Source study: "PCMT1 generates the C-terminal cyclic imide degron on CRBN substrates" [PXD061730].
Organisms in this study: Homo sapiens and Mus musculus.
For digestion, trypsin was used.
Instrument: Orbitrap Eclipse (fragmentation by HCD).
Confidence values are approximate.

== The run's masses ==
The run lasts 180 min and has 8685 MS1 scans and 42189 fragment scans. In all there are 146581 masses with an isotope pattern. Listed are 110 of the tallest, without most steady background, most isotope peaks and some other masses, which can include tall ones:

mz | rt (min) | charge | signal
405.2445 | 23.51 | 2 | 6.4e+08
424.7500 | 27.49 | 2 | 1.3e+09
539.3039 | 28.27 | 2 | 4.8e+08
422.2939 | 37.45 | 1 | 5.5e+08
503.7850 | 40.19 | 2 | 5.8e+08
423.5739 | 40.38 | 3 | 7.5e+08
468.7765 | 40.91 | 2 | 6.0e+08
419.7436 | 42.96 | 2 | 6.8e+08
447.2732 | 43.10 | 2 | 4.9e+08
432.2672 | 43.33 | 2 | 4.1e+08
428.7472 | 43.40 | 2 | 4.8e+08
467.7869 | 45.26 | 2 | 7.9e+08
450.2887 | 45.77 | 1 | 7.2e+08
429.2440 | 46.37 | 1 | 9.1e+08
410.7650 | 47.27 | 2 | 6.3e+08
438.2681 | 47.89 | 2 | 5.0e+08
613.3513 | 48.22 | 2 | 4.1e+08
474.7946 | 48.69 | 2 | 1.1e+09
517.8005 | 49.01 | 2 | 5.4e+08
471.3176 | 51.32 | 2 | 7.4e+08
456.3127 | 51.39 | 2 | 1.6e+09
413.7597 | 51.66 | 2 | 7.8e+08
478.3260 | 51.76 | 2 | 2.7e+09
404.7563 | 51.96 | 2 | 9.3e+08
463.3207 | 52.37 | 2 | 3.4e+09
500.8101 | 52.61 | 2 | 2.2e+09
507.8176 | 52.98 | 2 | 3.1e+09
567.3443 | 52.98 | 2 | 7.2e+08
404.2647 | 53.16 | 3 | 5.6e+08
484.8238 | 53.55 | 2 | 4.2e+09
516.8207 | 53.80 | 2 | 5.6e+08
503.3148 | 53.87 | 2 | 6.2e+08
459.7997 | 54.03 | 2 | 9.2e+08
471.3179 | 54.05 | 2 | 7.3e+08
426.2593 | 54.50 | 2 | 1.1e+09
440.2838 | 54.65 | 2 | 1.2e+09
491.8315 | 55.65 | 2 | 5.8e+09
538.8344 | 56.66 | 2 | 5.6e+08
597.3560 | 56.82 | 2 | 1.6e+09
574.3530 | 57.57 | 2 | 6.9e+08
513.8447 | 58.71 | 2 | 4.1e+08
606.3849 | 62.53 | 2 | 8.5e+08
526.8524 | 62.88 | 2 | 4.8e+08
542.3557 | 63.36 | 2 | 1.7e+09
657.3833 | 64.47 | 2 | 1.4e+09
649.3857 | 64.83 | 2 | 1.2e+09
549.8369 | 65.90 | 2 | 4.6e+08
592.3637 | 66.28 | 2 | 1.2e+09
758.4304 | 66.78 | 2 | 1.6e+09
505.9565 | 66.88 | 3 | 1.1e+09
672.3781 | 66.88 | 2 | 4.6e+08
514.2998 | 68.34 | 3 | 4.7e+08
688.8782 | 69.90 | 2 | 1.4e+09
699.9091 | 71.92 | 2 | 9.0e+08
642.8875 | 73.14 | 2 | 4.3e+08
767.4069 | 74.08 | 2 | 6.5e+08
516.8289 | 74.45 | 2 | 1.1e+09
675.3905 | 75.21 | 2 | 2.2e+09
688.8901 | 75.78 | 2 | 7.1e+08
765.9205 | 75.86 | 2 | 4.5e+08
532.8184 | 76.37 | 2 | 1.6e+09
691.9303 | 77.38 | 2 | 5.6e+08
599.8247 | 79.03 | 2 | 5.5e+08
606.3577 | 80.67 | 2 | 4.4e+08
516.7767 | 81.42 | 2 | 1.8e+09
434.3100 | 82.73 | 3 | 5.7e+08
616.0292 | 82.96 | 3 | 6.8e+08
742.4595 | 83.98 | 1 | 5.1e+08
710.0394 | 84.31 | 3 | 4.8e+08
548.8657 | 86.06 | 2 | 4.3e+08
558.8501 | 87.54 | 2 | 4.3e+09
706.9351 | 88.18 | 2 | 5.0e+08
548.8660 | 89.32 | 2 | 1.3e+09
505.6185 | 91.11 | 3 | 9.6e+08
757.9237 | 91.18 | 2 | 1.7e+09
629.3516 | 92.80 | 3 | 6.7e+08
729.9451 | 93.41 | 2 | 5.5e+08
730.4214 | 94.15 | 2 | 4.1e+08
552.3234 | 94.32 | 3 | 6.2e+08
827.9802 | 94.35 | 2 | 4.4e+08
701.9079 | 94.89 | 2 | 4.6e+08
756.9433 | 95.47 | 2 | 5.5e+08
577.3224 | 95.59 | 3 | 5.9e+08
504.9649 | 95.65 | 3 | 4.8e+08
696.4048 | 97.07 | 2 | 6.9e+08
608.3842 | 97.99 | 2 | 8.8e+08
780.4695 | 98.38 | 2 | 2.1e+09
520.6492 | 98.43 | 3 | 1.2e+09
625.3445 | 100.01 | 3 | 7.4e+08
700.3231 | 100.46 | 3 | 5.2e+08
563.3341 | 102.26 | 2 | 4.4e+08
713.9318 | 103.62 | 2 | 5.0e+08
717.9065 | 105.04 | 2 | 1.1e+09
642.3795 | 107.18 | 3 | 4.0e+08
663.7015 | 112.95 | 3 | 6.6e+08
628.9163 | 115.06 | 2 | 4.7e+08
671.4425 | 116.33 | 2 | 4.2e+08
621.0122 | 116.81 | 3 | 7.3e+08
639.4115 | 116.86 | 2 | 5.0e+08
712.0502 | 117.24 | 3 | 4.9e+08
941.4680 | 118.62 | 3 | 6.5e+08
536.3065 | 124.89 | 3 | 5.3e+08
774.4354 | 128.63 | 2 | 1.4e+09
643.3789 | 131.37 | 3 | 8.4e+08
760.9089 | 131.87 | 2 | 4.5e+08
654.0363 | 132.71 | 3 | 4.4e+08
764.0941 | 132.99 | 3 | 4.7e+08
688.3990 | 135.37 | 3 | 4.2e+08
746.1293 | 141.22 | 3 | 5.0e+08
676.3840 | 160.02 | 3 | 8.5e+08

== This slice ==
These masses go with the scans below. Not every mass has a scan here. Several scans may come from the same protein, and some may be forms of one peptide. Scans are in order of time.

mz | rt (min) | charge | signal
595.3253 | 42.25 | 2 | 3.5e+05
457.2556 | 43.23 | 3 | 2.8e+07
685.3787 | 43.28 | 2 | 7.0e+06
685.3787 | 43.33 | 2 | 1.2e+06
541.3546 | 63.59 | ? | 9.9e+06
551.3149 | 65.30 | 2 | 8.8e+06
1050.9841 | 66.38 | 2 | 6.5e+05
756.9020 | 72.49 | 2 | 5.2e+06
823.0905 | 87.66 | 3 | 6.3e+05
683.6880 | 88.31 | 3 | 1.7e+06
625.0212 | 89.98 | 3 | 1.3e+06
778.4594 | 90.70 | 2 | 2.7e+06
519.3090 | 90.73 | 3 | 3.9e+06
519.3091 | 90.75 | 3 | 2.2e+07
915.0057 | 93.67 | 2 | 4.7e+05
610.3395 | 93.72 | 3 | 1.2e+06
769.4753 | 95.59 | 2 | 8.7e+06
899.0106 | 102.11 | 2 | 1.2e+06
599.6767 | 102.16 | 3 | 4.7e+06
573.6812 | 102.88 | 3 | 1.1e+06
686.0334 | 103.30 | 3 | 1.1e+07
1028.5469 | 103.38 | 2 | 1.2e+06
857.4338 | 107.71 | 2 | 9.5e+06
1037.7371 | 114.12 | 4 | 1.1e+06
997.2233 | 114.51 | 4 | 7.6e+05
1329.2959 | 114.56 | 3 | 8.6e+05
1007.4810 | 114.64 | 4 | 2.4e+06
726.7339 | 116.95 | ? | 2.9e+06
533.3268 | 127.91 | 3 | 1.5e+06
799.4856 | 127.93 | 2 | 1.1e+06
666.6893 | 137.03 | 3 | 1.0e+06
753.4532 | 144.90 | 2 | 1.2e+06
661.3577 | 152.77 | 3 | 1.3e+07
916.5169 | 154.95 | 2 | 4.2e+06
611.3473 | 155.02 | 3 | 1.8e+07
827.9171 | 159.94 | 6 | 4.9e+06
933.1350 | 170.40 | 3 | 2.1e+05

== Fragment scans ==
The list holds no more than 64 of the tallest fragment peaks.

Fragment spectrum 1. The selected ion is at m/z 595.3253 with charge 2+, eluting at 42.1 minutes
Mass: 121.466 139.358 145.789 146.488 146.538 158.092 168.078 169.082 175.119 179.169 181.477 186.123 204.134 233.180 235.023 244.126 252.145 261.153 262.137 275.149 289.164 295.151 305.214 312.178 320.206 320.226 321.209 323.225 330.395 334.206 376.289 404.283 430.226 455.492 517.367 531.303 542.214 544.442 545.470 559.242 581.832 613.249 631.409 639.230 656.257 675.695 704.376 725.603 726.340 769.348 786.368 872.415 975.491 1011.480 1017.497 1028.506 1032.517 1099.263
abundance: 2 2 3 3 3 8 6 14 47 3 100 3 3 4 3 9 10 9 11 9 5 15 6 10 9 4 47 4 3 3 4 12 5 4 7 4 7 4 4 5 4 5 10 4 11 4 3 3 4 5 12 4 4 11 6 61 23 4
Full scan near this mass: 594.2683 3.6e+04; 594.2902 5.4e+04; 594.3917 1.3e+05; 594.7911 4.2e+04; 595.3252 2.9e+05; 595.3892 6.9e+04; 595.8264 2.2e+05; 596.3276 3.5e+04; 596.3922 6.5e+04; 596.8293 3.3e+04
Match: [TMTpro]-VINSC[Carbamidomethyl]HR
How sure: probable, 95%
Annotation:
175.119 y1
312.178 y2
559.242 y4
786.368 y6
404.283 b1
517.367 b2
631.409 b3
158.092 y1-NH3
295.151 y2-NH3
542.214 y4-NH3
656.257 y5-NH3
769.348 y6-NH3
376.289 a1
305.214 cleaved tag

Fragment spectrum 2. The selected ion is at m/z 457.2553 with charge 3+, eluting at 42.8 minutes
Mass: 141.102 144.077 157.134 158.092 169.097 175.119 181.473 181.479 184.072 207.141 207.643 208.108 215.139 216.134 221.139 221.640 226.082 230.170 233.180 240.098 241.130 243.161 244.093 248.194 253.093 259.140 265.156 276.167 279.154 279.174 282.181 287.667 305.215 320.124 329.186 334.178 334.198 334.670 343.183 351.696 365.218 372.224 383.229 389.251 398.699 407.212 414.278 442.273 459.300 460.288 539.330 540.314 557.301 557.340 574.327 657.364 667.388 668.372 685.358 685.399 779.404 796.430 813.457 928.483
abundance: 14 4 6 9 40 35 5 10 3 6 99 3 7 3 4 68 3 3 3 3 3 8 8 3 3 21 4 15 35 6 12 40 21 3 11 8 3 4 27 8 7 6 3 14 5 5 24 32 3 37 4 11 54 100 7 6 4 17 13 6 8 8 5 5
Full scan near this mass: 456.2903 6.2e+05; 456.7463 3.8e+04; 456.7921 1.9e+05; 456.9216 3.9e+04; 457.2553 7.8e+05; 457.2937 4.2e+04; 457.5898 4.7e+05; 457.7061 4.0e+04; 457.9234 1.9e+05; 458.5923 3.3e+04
Match: [TMTpro]-HDQQPAITR
How sure: secure, 99%
Annotation:
175.119 y1
276.167 y2
389.251 y3
460.288 y4
557.340 y5
279.174 y5(2+)
685.399 y6
813.457 y7
928.483 y8
442.273 b1
221.640 b1(2+)
557.301 b2
279.154 b2(2+)
685.358 b3
343.183 b3(2+)
407.212 b4(2+)
158.092 y1-NH3
259.140 y2-NH3
372.224 y3-NH3
539.330 y5-H2O
540.314 y5-NH3
667.388 y6-H2O
668.372 y6-NH3
334.198 y6-H2O(2+)
796.430 y7-NH3
334.178 b3-H2O(2+)
334.670 b3-NH3(2+)
398.699 b4-NH3(2+)
414.278 a1
657.364 a3
141.102 internal PA-CO
169.097 internal PA
215.139 internal IT
244.093 internal DQ
282.181 internal PAI
383.229 internal PAIT
305.215 cleaved tag

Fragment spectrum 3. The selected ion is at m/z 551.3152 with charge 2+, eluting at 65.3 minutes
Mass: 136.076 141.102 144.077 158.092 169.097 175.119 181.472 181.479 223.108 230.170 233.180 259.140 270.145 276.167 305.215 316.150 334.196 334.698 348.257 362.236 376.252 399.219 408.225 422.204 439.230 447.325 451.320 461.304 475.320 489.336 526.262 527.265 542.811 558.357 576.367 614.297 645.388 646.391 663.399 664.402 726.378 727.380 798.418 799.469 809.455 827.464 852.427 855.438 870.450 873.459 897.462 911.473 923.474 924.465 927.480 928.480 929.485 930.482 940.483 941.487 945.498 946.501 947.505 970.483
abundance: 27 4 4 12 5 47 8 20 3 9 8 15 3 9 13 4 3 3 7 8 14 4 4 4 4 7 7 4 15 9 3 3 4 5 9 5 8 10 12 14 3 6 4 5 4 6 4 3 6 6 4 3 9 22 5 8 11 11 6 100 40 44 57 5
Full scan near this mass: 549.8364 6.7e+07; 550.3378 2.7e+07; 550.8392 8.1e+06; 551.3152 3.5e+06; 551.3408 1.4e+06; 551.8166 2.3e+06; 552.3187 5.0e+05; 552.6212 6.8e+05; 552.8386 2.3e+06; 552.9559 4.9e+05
Match: [TMTpro]-ALSSYTR
How sure: secure, 99%
Annotation:
175.119 y1
276.167 y2
439.230 y3
526.262 y4
726.378 y6
376.252 b1
489.336 b2
576.367 b3
663.399 b4
158.092 y1-NH3
259.140 y2-NH3
422.204 y3-NH3
558.357 b3-H2O
645.388 b4-H2O
348.257 a1
136.076 imm Y
305.215 cleaved tag

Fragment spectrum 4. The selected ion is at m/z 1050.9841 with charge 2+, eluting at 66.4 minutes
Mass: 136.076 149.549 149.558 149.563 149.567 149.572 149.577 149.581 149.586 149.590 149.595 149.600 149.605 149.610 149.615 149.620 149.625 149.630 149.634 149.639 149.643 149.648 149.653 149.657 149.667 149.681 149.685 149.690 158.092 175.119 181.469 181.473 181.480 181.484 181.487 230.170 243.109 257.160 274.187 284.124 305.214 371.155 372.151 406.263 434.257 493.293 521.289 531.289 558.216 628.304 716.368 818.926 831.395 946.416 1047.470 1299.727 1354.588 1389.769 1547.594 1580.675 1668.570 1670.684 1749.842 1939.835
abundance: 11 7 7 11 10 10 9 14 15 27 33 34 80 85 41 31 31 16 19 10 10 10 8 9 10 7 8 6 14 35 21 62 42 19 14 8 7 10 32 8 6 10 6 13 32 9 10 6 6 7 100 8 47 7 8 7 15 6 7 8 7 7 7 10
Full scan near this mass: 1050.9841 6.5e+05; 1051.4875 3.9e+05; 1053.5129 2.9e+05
Match: [TMTpro]-ESPEGSYTDDANQEVR
How sure: secure, 99%
Annotation:
175.119 y1
274.187 y2
531.289 y4
716.368 y6
831.395 y7
946.416 y8
1047.470 y9
1354.588 y12
1580.675 y14
434.257 b1
521.289 b2
158.092 y1-NH3
257.160 y2-NH3
628.304 y5-NH3
406.263 a1
493.293 a2
284.124 internal PEG
371.155 internal SPEG
372.151 internal NQE
136.076 imm Y
305.214 cleaved tag

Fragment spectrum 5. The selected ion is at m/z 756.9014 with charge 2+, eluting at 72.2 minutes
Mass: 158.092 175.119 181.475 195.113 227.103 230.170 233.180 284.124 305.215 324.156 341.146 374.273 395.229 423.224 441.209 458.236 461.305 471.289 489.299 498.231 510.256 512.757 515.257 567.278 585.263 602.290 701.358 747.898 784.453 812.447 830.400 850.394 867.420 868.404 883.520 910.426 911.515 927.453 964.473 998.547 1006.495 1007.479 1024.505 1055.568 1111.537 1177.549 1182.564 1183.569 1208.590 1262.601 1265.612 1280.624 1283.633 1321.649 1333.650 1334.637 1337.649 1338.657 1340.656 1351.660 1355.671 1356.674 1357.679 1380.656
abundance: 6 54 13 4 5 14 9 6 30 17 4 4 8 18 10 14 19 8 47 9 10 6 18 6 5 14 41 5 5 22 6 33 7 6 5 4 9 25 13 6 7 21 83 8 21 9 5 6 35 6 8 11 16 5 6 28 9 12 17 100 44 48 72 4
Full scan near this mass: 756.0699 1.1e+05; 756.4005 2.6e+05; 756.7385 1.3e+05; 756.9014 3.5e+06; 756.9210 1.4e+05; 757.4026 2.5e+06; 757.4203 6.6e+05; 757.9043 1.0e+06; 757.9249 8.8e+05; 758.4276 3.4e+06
Match: [TMTpro]-PSPPEVSGPADR
How sure: secure, 99%
Annotation:
175.119 y1
458.236 y4
515.257 y5
602.290 y6
701.358 y7
830.400 y8
927.453 y9
1024.505 y10
512.757 y10(2+)
1111.537 y11
489.299 b2
812.447 b5
911.515 b6
998.547 b7
1055.568 b8
158.092 y1-NH3
441.209 y4-NH3
498.231 y5-NH3
585.263 y6-NH3
910.426 y9-NH3
1006.495 y10-H2O
1007.479 y10-NH3
471.289 b2-H2O
374.273 a1
461.305 a2
784.453 a5
883.520 a6
747.898 p-H2O(2+)
195.113 internal PP
227.103 internal PE
284.124 internal PAD
324.156 internal PPE
341.146 internal GPAD
423.224 internal PPEV
510.256 internal PPEVS
567.278 internal PPEVSG
305.215 cleaved tag

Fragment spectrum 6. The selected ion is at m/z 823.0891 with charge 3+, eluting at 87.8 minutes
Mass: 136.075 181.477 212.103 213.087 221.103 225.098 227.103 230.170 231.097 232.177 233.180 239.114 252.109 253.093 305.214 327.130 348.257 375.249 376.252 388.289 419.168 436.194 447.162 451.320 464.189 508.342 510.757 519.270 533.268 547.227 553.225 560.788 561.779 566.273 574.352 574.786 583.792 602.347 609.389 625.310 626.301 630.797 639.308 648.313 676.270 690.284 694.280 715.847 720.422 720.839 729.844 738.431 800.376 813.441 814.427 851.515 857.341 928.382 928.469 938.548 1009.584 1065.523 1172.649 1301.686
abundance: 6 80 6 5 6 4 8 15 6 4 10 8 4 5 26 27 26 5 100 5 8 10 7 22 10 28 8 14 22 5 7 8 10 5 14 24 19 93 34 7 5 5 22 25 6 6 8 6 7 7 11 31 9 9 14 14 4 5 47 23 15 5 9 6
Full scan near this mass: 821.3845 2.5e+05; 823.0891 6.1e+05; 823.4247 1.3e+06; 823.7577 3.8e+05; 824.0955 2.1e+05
Match: [TMTpro]-APEPN[Deamidated]NHTEYASIETGK[TMTpro]
How sure: uncertain, 55%
Lower-ranked matches: [TMTpro]-APEPNN[Deamidated]HTEYASIETGK[TMTpro] [uncertain, 40%]
Annotation (top candidate):
451.320 y1
508.342 y2
609.389 y3
738.431 y4
851.515 y5
938.548 y6
1009.584 y7
1172.649 y8
1301.686 y9
376.252 b1
602.347 b3
814.427 b5
928.469 b6
1065.523 b7
533.268 b7(2+)
583.792 b8(2+)
648.313 b9(2+)
729.844 b10(2+)
720.422 y4-H2O
574.786 b8-H2O(2+)
639.308 b9-H2O(2+)
720.839 b10-H2O(2+)
348.257 a1
574.352 a3
213.087 internal PN[Deamidated]
221.103 internal HT-H2O
227.103 internal PE
231.097 internal TE
239.114 internal HT
252.109 internal NH
327.130 internal PN[Deamidated]N
464.189 internal PN[Deamidated]NH
553.225 internal PEPN[Deamidated]N
690.284 internal PEPN[Deamidated]NH
694.280 internal PN[Deamidated]NHTE
136.075 imm Y
305.214 cleaved tag

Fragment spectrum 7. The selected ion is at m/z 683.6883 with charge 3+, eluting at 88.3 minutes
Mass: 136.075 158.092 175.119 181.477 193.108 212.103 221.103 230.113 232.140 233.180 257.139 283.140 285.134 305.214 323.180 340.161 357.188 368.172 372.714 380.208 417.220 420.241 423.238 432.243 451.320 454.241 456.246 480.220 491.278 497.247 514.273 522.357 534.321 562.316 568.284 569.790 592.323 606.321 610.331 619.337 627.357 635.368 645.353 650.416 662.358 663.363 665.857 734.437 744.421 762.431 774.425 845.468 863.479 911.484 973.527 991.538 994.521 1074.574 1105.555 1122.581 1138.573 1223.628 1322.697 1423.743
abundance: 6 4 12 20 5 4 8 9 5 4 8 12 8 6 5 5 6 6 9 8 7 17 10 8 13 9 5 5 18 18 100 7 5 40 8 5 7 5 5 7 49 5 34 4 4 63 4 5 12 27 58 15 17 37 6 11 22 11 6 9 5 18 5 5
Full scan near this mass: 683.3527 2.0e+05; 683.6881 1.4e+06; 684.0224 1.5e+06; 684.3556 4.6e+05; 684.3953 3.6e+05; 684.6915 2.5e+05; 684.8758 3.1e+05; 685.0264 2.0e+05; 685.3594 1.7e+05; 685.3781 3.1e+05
Match: [TMTpro]-DAATVTQM[Oxidation]HFLPGQGR
How sure: secure, 99%
Annotation:
175.119 y1
232.140 y2
417.220 y4
514.273 y5
627.357 y6
774.425 y7
911.484 y8
456.246 y8(2+)
420.241 b1
491.278 b2
562.316 b3
663.363 b4
762.431 b5
863.479 b6
991.538 b7
1138.573 b8
158.092 y1-NH3
497.247 y5-NH3
610.331 y6-NH3
994.521 y9-CH4SO
1122.581 y10-CH4SO
1223.628 y11-CH4SO
1322.697 y12-CH4SO
1423.743 y13-CH4SO
645.353 b4-H2O
744.421 b5-H2O
845.468 b6-H2O
973.527 b7-H2O
1074.574 b8-CH4SO
534.321 a3
635.368 a4
734.437 a5
662.358 p-CH4SO(3+)
212.103 internal TQ-H2O
230.113 internal TQ
257.139 internal HF-CO
283.140 internal PGQ
285.134 internal HF
340.161 internal PGQG
305.214 cleaved tag

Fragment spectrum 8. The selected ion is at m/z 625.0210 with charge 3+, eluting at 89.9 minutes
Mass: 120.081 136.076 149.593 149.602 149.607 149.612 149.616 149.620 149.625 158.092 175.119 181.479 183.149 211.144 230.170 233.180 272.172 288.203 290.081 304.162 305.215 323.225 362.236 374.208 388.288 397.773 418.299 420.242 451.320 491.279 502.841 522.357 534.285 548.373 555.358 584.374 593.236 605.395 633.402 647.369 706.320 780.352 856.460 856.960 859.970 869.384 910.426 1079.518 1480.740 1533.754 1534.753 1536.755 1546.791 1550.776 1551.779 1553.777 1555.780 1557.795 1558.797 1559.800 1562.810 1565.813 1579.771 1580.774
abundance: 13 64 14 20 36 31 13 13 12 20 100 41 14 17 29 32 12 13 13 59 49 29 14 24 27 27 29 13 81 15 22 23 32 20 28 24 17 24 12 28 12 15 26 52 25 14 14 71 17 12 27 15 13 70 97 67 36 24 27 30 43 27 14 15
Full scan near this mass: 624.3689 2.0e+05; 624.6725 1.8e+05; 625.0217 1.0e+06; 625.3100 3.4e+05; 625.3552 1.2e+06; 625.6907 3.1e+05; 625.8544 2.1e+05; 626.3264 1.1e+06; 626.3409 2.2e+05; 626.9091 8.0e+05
Match: [TMTpro]-GK[TMTpro]PLYIC[Carbamidomethyl]EER
How sure: secure, 99%
Annotation:
175.119 y1
304.162 y2
593.236 y4
706.320 y5
869.384 y6
1079.518 y8
362.236 b1
397.773 b2(2+)
502.841 b4(2+)
584.374 b5(2+)
158.092 y1-NH3
374.208 internal PLY
136.076 imm Y
305.215 cleaved tag

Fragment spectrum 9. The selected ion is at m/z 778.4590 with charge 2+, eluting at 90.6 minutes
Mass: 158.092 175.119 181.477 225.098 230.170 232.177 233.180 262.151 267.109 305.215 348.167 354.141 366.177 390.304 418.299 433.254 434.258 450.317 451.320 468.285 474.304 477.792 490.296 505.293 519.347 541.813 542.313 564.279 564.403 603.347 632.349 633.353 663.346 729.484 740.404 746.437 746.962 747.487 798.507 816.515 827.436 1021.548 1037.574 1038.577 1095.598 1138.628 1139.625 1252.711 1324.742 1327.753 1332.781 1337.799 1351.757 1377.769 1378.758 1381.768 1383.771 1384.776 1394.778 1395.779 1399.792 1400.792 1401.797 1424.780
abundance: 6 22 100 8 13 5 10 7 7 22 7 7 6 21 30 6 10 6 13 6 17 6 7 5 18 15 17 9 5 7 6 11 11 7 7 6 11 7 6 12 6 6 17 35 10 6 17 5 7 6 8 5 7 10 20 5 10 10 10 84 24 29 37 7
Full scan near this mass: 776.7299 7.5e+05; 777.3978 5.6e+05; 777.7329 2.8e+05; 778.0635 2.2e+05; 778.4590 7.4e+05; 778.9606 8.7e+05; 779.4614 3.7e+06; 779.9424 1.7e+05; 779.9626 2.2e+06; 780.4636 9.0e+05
Match: [TMTpro]-LTPLSHEVISR
How sure: secure, 99%
Annotation:
175.119 y1
262.151 y2
474.304 y4
603.347 y5
740.404 y6
827.436 y7
1037.574 y9
1138.628 y10
418.299 b1
519.347 b2
729.484 b4
816.515 b5
541.813 b7(2+)
158.092 y1-NH3
798.507 b5-H2O
468.285 b6-H2O(2+)
390.304 a1
348.167 internal HEV-H2O
354.141 internal SHE
366.177 internal HEV
564.279 internal PLSHE
663.346 internal PLSHEV
305.215 cleaved tag
542.313 b7(2+)+i

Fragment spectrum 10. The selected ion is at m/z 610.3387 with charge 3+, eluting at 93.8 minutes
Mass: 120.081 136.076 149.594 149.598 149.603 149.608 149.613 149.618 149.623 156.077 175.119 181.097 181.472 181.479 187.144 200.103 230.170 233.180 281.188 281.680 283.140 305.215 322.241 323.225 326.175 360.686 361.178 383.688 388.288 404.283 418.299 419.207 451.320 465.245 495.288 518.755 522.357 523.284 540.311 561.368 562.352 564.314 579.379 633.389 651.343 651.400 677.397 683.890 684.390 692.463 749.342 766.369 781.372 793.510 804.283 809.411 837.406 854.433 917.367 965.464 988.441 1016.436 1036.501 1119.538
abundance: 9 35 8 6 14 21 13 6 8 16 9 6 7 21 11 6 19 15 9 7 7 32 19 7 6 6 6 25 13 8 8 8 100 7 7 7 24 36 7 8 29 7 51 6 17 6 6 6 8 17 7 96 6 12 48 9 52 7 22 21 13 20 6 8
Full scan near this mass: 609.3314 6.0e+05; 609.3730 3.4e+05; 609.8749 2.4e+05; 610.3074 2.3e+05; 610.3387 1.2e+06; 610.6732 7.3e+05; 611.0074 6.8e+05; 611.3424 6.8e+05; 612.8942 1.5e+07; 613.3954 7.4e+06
Match: [TMTpro]-W[Dioxidation]QDAQATLQK[TMTpro]
How sure: probable, 90%
Annotation:
451.320 y1
579.379 y2
692.463 y3
793.510 y4
523.284 b1
651.343 b2
766.369 b3
837.406 b4
965.464 b5
1036.501 b6
561.368 y2-H2O
562.352 y2-NH3
281.680 y2-NH3(2+)
749.342 b3-NH3
1119.538 b7-H2O
495.288 a1
809.411 a4
200.103 internal AQ
305.215 cleaved tag

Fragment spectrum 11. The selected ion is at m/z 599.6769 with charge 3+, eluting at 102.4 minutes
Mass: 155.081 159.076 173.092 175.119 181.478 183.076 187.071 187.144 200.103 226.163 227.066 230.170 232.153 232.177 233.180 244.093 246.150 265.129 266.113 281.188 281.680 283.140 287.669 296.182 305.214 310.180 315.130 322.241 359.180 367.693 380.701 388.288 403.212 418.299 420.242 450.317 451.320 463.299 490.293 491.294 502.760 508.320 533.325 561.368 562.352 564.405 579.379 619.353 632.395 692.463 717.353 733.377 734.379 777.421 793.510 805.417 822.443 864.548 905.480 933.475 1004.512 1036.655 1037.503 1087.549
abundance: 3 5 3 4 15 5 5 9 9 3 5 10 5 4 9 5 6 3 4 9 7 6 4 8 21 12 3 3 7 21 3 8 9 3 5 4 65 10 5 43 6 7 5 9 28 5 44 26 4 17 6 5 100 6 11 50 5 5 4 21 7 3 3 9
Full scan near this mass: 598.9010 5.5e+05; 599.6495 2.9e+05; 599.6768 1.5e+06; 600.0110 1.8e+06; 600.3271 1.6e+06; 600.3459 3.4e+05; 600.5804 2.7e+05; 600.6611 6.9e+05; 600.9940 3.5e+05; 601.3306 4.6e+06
Against scan 10, this peptide measures about 31.99 Da lighter. Shared peaks include that scan's y1, y2, y3 and y4. Moved by the same mass: that scan's b1 to 491.294, b2 to 619.353, b3 to 734.379, b4 to 805.417, b5 to 933.475.
Match: [TMTpro]-WQDAQATLQK[TMTpro]
How sure: secure, 99%
Annotation:
451.320 y1
226.163 y1(2+)
579.379 y2
692.463 y3
793.510 y4
864.548 y5
491.294 b1
619.353 b2
734.379 b3
805.417 b4
933.475 b5
1004.512 b6
561.368 y2-H2O
562.352 y2-NH3
281.680 y2-NH3(2+)
717.353 b3-NH3
1087.549 b7-H2O
463.299 a1
777.421 a4
905.480 a5
155.081 internal AT-H2O
159.076 internal DA-CO
173.092 internal AT
187.071 internal DA
200.103 internal AQ
244.093 internal QD
315.130 internal QDA
305.214 cleaved tag

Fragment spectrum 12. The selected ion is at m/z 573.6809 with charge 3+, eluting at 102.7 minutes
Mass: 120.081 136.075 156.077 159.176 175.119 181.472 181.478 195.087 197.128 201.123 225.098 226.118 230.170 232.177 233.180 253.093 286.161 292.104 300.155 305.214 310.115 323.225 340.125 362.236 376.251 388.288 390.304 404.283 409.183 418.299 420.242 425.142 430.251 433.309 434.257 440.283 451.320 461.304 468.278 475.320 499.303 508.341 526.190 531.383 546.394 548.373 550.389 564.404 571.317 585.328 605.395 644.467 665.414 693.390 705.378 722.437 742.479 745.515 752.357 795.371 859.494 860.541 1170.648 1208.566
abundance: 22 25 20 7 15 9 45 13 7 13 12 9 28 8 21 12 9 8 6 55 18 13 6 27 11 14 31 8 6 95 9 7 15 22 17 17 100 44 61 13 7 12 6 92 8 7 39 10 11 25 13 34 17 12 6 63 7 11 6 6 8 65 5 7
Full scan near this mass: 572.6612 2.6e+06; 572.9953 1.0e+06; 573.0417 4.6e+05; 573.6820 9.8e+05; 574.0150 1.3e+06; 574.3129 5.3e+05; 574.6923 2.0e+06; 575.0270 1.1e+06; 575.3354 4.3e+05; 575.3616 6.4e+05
Match: [TMTpro]-ILLTDHGDVK[TMTpro]
How sure: secure, 99%
Annotation:
451.320 y1
550.389 y2
665.414 y3
722.437 y4
859.494 y5
430.251 y5(2+)
418.299 b1
531.383 b2
644.467 b3
745.515 b4
860.541 b5
499.303 b6(2+)
585.328 b8(2+)
433.309 y1-H2O
1170.648 y8-H2O
390.304 a1
195.087 internal HG
225.098 internal DH-CO
253.093 internal DH
310.115 internal DHG
409.183 internal HGDV
425.142 internal DHGD
305.214 cleaved tag

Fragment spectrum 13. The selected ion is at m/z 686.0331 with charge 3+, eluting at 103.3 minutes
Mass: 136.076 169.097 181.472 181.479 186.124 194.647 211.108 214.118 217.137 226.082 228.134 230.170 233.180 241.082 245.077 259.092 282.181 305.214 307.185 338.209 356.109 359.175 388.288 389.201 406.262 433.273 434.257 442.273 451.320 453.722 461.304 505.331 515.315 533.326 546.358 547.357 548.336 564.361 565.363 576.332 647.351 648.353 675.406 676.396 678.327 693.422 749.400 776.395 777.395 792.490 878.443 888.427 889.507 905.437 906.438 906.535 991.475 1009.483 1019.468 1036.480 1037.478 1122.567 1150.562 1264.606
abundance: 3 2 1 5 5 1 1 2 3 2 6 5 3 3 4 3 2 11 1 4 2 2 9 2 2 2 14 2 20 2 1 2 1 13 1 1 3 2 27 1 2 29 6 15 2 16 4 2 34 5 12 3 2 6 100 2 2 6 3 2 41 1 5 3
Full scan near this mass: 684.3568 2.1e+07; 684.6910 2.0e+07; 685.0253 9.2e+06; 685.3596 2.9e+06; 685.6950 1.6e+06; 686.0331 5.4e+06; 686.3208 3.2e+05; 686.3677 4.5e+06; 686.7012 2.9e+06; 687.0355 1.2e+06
Match: [TMTpro]-EVDEQ[Deamidated]MLNVQNK[TMTpro]
How sure: secure, 99%
Annotation:
451.320 y1
565.363 y2
693.422 y3
792.490 y4
906.535 y5
434.257 b1
533.326 b2
648.353 b3
777.395 b4
906.438 b5
1037.478 b6
1150.562 b7
1264.606 b8
548.336 y2-NH3
676.396 y3-NH3
889.507 y5-NH3
515.315 b2-H2O
888.427 b5-H2O
1019.468 b6-H2O
406.262 a1
505.331 a2
749.400 a4
878.443 a5
1009.483 a6
1122.567 a7
186.124 internal NV-CO
214.118 internal NV
228.134 internal LN
241.082 internal EQ[Deamidated]-H2O
245.077 internal DE
259.092 internal EQ[Deamidated]
359.175 internal MLN
305.214 cleaved tag

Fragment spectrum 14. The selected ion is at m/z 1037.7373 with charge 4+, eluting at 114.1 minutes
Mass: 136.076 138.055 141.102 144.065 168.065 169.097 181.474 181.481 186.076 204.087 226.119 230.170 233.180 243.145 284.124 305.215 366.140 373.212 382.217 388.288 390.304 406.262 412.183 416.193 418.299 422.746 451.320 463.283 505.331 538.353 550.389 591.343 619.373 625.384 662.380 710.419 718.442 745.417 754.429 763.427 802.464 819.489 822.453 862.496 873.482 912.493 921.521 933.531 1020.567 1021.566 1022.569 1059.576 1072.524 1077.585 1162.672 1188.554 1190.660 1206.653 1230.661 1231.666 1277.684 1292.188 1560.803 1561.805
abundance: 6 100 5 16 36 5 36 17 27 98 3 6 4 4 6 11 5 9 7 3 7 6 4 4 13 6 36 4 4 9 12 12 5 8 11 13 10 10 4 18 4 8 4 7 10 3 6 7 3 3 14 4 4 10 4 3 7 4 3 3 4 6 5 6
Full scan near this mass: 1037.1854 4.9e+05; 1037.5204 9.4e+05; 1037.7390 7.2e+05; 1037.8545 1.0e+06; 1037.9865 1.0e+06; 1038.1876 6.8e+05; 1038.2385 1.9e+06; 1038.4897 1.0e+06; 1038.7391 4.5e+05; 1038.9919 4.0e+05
Match: no peptide assigned

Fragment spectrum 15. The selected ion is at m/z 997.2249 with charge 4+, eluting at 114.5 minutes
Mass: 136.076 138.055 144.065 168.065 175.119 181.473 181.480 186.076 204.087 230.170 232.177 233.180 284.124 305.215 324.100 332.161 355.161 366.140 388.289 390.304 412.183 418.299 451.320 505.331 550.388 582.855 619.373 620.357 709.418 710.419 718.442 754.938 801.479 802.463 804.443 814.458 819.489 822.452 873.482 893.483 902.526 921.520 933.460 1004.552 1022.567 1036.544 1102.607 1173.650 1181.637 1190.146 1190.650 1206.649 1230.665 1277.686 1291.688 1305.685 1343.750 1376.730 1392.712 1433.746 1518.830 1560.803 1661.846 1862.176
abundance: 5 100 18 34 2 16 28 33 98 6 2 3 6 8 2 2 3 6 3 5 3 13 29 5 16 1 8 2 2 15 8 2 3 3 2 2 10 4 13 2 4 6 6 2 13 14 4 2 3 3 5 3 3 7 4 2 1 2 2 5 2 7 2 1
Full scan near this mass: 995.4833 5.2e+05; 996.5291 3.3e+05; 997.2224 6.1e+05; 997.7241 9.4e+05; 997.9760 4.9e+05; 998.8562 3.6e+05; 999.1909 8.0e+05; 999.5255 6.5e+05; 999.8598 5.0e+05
Match: [TMTpro]-ISNVTPADAGIYYC[Carbamidomethyl]VK[TMTpro] with an N-glycan of about 1607 Da, composition not settled
How sure: probable, 90%
Annotation:
451.320 y1
550.388 y2
710.419 y3
873.482 y4
1036.544 y5
1206.649 y7
1277.686 y8
1392.712 y9
1560.803 y11
1661.846 y12
418.299 b1
505.331 b2
619.373 b3
718.442 b4
819.489 b5
1102.607 b8
1173.650 b9
1230.665 b10
1343.750 b11
801.479 b5-H2O
802.463 b5-NH3
390.304 a1
138.055 ox HexNAc fragment
144.065 ox HexNAc fragment
168.065 ox HexNAc-2H2O
186.076 ox HexNAc-H2O
204.087 ox HexNAc
366.140 ox HexHexNAc
1190.146 Y0(2+)
1291.688 Y1(2+)
284.124 internal PAD
324.100 internal YC[Carbamidomethyl]
355.161 internal PADA
412.183 internal PADAG
136.076 imm Y
305.215 cleaved tag
1190.650 Y0(2+)+i

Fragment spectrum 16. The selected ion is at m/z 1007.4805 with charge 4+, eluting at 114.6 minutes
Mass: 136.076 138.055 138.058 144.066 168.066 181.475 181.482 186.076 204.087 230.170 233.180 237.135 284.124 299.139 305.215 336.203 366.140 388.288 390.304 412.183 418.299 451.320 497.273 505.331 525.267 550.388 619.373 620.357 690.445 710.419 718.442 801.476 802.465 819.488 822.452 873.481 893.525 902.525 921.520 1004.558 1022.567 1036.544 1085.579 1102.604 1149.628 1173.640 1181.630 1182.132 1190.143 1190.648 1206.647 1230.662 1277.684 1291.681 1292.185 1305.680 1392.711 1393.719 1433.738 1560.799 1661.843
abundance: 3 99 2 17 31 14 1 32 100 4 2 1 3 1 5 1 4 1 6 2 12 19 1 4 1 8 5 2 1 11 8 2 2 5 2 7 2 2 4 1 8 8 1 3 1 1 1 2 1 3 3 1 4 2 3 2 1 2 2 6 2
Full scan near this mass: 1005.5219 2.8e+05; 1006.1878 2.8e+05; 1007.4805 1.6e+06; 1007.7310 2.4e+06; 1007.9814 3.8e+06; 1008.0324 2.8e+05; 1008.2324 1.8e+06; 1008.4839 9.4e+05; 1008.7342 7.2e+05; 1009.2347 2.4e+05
Match: [TMTpro]-ISNVTPADAGIYYC[Carbamidomethyl]VK[TMTpro], glycosylated (about 1648 Da of glycan, composition uncertain)
How sure: probable, 90%
Annotation:
451.320 y1
550.388 y2
710.419 y3
873.481 y4
1036.544 y5
1149.628 y6
1206.647 y7
1277.684 y8
1392.711 y9
1560.799 y11
1661.843 y12
418.299 b1
505.331 b2
619.373 b3
718.442 b4
819.488 b5
1102.604 b8
1173.640 b9
1230.662 b10
801.476 b5-H2O
802.465 b5-NH3
1085.579 b8-NH3
390.304 a1
690.445 a4
138.055 ox HexNAc fragment
144.066 ox HexNAc fragment
168.066 ox HexNAc-2H2O
186.076 ox HexNAc-H2O
204.087 ox HexNAc
366.140 ox HexHexNAc
1190.143 Y0(2+)
1291.681 Y1(2+)
284.124 internal PAD
412.183 internal PADAG
525.267 internal PADAGI
136.076 imm Y
305.215 cleaved tag
1190.648 Y0(2+)+i
1292.185 Y1(2+)+i
1393.719 y9+i

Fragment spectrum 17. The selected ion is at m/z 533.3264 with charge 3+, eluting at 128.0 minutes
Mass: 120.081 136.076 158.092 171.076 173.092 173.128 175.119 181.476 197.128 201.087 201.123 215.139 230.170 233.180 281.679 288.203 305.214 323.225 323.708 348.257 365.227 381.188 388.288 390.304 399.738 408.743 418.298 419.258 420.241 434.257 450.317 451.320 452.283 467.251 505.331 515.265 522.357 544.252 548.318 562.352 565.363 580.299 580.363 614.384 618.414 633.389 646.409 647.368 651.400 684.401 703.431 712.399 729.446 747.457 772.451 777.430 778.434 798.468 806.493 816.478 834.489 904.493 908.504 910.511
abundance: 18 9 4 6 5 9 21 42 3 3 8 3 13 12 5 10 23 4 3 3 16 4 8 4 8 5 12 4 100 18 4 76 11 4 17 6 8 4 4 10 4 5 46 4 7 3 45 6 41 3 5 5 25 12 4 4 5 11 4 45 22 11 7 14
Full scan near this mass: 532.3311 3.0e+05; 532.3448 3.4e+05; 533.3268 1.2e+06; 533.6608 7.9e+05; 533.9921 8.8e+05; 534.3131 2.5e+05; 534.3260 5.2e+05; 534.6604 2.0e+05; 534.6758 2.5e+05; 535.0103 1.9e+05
Match: [TMTpro]-DLLTSLAEK[TMTpro]
How sure: secure, 99%
Annotation:
451.320 y1
580.363 y2
651.400 y3
420.241 b1
646.409 b3
747.457 b4
834.489 b5
562.352 y2-H2O
281.679 y2-H2O(2+)
633.389 y3-H2O
729.446 b4-H2O
816.478 b5-H2O
505.331 a2
618.414 a3
806.493 a5
173.092 internal AE-CO
173.128 internal SL-CO
197.128 internal LT-H2O
201.087 internal AE
201.123 internal SL
215.139 internal LT
305.214 cleaved tag

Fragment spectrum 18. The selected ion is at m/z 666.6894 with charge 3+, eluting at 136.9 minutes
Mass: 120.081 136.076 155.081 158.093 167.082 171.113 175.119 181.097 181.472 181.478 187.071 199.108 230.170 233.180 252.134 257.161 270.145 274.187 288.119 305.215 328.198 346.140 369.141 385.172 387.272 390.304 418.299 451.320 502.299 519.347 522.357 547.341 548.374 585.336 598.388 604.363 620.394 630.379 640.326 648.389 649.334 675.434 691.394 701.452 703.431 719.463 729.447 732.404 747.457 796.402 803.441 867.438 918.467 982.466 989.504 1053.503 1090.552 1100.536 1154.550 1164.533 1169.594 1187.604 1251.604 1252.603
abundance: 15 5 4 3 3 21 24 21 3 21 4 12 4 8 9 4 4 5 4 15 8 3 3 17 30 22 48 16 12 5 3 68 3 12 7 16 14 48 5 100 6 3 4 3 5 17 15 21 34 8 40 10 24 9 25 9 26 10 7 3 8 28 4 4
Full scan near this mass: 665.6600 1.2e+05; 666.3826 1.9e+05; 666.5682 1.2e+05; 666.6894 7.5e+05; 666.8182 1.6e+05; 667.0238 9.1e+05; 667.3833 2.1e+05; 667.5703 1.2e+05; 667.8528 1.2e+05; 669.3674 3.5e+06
Match: [TMTpro]-IETVPTADAFM[Oxidation]DLVR
How sure: secure, 99%
Annotation:
175.119 y1
274.187 y2
387.272 y3
502.299 y4
649.334 y5
796.402 y6
867.438 y7
982.466 y8
1053.503 y9
1154.550 y10
1251.604 y11
418.299 b1
547.341 b2
648.389 b3
747.457 b4
158.093 y1-NH3
257.161 y2-NH3
585.336 y5-CH4SO
732.404 y6-CH4SO
803.441 y7-CH4SO
918.467 y8-CH4SO
989.504 y9-CH4SO
1090.552 y10-CH4SO
1187.604 y11-CH4SO
630.379 b3-H2O
729.447 b4-H2O
390.304 a1
519.347 a2
620.394 a3
719.463 a4
171.113 internal PT-CO
181.097 internal PT-H2O
187.071 internal AD
199.108 internal PT
252.134 internal PTA-H2O
270.145 internal PTA
288.119 internal TAD
385.172 internal PTAD
120.081 imm F
305.215 cleaved tag
1252.603 y11+i

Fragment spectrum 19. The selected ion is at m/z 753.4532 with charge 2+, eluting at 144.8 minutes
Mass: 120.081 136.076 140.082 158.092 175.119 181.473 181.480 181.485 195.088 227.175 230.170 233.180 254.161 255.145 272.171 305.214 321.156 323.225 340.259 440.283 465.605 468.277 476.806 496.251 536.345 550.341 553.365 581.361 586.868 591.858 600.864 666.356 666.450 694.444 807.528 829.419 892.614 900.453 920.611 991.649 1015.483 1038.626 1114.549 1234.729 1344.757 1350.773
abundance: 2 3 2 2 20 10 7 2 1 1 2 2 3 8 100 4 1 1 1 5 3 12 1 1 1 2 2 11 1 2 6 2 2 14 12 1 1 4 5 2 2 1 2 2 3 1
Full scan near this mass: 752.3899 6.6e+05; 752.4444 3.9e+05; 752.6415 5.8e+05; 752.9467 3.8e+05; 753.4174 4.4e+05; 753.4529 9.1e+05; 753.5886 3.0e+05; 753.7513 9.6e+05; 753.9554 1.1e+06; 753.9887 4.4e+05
Match: [TMTpro]-YLLLLAAGDPR
How sure: secure, 99%
Annotation:
175.119 y1
272.171 y2
1038.626 y10
468.277 b1
581.361 b2
694.444 b3
807.528 b4
920.611 b5
991.649 b6
1234.729 b9
158.092 y1-NH3
254.161 y2-H2O
255.145 y2-NH3
440.283 a1
553.365 a2
666.450 a3
892.614 a5
227.175 internal LL
340.259 internal LLL
136.076 imm Y
305.214 cleaved tag

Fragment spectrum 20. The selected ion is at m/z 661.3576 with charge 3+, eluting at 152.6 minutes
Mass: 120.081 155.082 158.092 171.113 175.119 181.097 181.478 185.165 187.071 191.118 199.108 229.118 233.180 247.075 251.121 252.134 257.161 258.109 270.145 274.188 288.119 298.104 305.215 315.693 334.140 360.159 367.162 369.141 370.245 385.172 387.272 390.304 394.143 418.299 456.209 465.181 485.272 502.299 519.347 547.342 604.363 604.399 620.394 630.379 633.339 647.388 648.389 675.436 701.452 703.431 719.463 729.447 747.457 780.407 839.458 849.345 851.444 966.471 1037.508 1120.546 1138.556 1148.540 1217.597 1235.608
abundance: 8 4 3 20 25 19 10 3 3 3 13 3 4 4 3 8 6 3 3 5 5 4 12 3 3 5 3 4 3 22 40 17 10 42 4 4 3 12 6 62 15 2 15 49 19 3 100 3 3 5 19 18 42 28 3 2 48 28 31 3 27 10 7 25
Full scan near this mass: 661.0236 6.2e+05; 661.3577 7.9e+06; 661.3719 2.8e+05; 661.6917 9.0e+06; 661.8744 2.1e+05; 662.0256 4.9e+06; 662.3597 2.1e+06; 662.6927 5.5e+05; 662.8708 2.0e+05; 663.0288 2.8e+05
Against scan 18, the neutral mass is about 16.00 Da lighter. Recurring here: that scan's b1, b2, b3, b4, y1, y2, y3 and y4. Moved by the same mass: that scan's y5 to 633.339, y6 to 780.407, y7 to 851.444, y8 to 966.471, y9 to 1037.508.
Match: [TMTpro]-IETVPTADAFMDLVR
How sure: secure, 99%
Annotation:
175.119 y1
274.188 y2
387.272 y3
502.299 y4
633.339 y5
780.407 y6
851.444 y7
966.471 y8
1037.508 y9
1138.556 y10
1235.608 y11
418.299 b1
547.342 b2
648.389 b3
747.457 b4
158.092 y1-NH3
257.161 y2-NH3
370.245 y3-NH3
485.272 y4-NH3
1120.546 y10-H2O
1217.597 y11-H2O
630.379 b3-H2O
729.447 b4-H2O
390.304 a1
519.347 a2
620.394 a3
719.463 a4
171.113 internal PT-CO
181.097 internal PT-H2O
187.071 internal AD
199.108 internal PT
229.118 internal DL
247.075 internal MD
252.134 internal PTA-H2O
258.109 internal ADA
270.145 internal PTA
288.119 internal TAD
334.140 internal DAF
360.159 internal MDL
385.172 internal PTAD
394.143 internal FMD
456.209 internal PTADA
465.181 internal DAFM
120.081 imm F
305.215 cleaved tag

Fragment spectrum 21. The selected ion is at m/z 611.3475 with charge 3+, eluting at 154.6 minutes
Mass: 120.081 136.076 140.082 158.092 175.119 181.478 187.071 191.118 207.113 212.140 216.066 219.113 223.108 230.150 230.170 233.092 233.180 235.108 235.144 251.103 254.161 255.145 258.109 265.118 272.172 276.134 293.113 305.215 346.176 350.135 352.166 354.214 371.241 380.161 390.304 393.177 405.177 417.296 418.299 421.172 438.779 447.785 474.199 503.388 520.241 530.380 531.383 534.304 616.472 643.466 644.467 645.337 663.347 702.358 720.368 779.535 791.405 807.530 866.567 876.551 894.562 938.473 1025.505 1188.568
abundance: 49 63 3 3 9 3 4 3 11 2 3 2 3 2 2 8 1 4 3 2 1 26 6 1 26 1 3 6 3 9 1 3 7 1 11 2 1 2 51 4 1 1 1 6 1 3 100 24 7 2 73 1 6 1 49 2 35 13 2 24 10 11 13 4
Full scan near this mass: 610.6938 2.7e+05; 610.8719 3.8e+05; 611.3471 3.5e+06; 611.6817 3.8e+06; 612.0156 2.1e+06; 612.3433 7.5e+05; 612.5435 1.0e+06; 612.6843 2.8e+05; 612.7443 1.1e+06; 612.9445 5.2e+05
Match: [TMTpro]-LLIYSFAGEYVPR
How sure: secure, 99%
Annotation:
175.119 y1
272.172 y2
371.241 y3
534.304 y4
663.347 y5
720.368 y6
791.405 y7
938.473 y8
1025.505 y9
1188.568 y10
418.299 b1
531.383 b2
644.467 b3
807.530 b4
894.562 b5
158.092 y1-NH3
254.161 y2-H2O
255.145 y2-NH3
354.214 y3-NH3
645.337 y5-H2O
702.358 y6-H2O
876.551 b5-H2O
390.304 a1
503.388 a2
616.472 a3
779.535 a4
866.567 a5
187.071 internal GE
191.118 internal FA-CO
207.113 internal SF-CO
219.113 internal FA
223.108 internal YS-CO
233.092 internal YS-H2O
235.108 internal SF
251.103 internal YS
258.109 internal AGE
265.118 internal EY-CO
276.134 internal FAG
293.113 internal EY
350.135 internal GEY
405.177 internal FAGE
421.172 internal AGEY
120.081 imm F
136.076 imm Y
305.215 cleaved tag

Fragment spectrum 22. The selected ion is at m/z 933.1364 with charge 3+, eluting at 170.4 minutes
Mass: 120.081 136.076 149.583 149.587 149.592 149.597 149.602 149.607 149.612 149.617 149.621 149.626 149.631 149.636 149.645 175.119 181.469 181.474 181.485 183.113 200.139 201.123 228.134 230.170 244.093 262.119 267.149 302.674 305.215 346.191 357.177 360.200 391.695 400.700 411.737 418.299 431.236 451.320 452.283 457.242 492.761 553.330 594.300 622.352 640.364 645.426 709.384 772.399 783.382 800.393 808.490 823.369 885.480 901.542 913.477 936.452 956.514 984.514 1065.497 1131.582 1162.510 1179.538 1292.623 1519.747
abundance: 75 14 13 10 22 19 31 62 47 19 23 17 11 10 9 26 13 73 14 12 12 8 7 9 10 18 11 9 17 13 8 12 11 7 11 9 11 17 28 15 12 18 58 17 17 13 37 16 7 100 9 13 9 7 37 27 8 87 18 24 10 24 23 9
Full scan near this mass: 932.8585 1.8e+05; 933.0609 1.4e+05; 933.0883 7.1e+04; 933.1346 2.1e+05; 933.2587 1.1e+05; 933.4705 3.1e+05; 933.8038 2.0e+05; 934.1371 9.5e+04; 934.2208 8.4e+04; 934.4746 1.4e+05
Match: [TMTpro]-FTSC[Carbamidomethyl]IAFFNILNELNDYAGQR
How sure: secure, 99%
Annotation:
175.119 y1
360.200 y3
431.236 y4
594.300 y5
823.369 y7
936.452 y8
1065.497 y9
1179.538 y10
1292.623 y11
1519.747 y13
452.283 b1
553.330 b2
640.364 b3
800.393 b4
913.477 b5
984.514 b6
1131.582 b7
1162.510 y10-NH3
622.352 b3-H2O
772.399 a4
885.480 a5
956.514 a6
200.139 internal NI-CO
228.134 internal NI
244.093 internal NE
262.119 internal FN
357.177 internal LNE
120.081 imm F
136.076 imm Y
305.215 cleaved tag

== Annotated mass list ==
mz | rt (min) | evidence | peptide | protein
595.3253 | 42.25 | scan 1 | [TMTpro]-VINSC[Carbamidomethyl]HR | Cct5
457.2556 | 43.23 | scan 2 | [TMTpro]-HDQQPAITR | Sirpa
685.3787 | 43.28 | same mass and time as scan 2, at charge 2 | [TMTpro]-HDQQPAITR | Sirpa
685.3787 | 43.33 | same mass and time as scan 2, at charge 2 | [TMTpro]-HDQQPAITR | Sirpa
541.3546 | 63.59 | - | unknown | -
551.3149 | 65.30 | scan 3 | [TMTpro]-ALSSYTR | Acat1
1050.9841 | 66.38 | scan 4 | [TMTpro]-ESPEGSYTDDANQEVR | Fnbp1l
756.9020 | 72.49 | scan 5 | [TMTpro]-PSPPEVSGPADR | Sirpa
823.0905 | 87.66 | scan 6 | [TMTpro]-APEPN[Deamidated]NHTEYASIETGK[TMTpro] (site uncertain) | Sirpa
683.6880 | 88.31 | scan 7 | [TMTpro]-DAATVTQM[Oxidation]HFLPGQGR | Llgl1
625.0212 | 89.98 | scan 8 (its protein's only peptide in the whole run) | [TMTpro]-GK[TMTpro]PLYIC[Carbamidomethyl]EER | Ubr3 (rests on one peptide)
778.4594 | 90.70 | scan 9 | [TMTpro]-LTPLSHEVISR | Eif2s3x (or a close relative)
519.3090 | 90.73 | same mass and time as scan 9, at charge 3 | [TMTpro]-LTPLSHEVISR | Eif2s3x (or a close relative)
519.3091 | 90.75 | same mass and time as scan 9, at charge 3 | [TMTpro]-LTPLSHEVISR | Eif2s3x (or a close relative)
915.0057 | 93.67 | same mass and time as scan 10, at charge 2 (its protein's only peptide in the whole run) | [TMTpro]-W[Dioxidation]QDAQATLQK[TMTpro] | Snx1 (rests on one peptide)
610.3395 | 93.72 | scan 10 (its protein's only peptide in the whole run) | [TMTpro]-W[Dioxidation]QDAQATLQK[TMTpro] | Snx1 (rests on one peptide)
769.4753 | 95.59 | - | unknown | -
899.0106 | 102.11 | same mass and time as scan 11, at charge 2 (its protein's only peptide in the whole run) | [TMTpro]-WQDAQATLQK[TMTpro] | Snx1 (rests on one peptide)
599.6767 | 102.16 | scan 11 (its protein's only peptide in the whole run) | [TMTpro]-WQDAQATLQK[TMTpro] | Snx1 (rests on one peptide)
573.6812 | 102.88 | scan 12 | [TMTpro]-ILLTDHGDVK[TMTpro] | Map4k5
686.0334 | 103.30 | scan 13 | [TMTpro]-EVDEQ[Deamidated]MLNVQNK[TMTpro] | Tubb4b (or a close relative)
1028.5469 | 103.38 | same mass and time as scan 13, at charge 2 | [TMTpro]-EVDEQ[Deamidated]MLNVQNK[TMTpro] | Tubb4b (or a close relative)
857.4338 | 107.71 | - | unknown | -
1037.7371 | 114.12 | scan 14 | unknown | -
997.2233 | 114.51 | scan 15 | [TMTpro]-ISNVTPADAGIYYC[Carbamidomethyl]VK[TMTpro] carrying about 1607 Da of N-glycan of unsettled composition | Sirpa
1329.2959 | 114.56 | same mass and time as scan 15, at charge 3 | [TMTpro]-ISNVTPADAGIYYC[Carbamidomethyl]VK[TMTpro] plus an N-glycan near 1607 Da; its composition is open | Sirpa
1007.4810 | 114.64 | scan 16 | [TMTpro]-ISNVTPADAGIYYC[Carbamidomethyl]VK[TMTpro] carrying about 1648 Da of N-glycan of unsettled composition | Sirpa
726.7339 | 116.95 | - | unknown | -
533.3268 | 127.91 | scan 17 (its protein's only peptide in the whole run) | [TMTpro]-DLLTSLAEK[TMTpro] | Rgs20 (rests on one peptide)
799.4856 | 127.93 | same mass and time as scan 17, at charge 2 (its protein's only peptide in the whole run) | [TMTpro]-DLLTSLAEK[TMTpro] | Rgs20 (rests on one peptide)
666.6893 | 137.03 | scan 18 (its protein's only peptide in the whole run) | [TMTpro]-IETVPTADAFM[Oxidation]DLVR | Slc1a6 (rests on one peptide)
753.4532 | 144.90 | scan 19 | [TMTpro]-YLLLLAAGDPR | Ecpas
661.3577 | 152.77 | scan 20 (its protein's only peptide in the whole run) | [TMTpro]-IETVPTADAFMDLVR | Slc1a6 (rests on one peptide)
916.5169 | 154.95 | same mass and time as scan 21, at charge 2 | [TMTpro]-LLIYSFAGEYVPR | Sirpa
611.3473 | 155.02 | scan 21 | [TMTpro]-LLIYSFAGEYVPR | Sirpa
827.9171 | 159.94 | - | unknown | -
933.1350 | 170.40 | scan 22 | [TMTpro]-FTSC[Carbamidomethyl]IAFFNILNELNDYAGQR | Fnbp1l

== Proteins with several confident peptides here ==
- Scans 2, 5, 6, 15, 16 and 21: 5 peptides of Tyrosine-protein phosphatase non-receptor type substrate 1 (Sirpa, P97797). These scans cover residues 77-89, 108-123, 149-160, 336-344 and 455-471 of its 513 residues.
- Scans 4 and 22: 2 peptides of Formin-binding protein 1-like (Fnbp1l, Q8K012). These scans cover residues 66-86 and 500-515 of its 605 residues.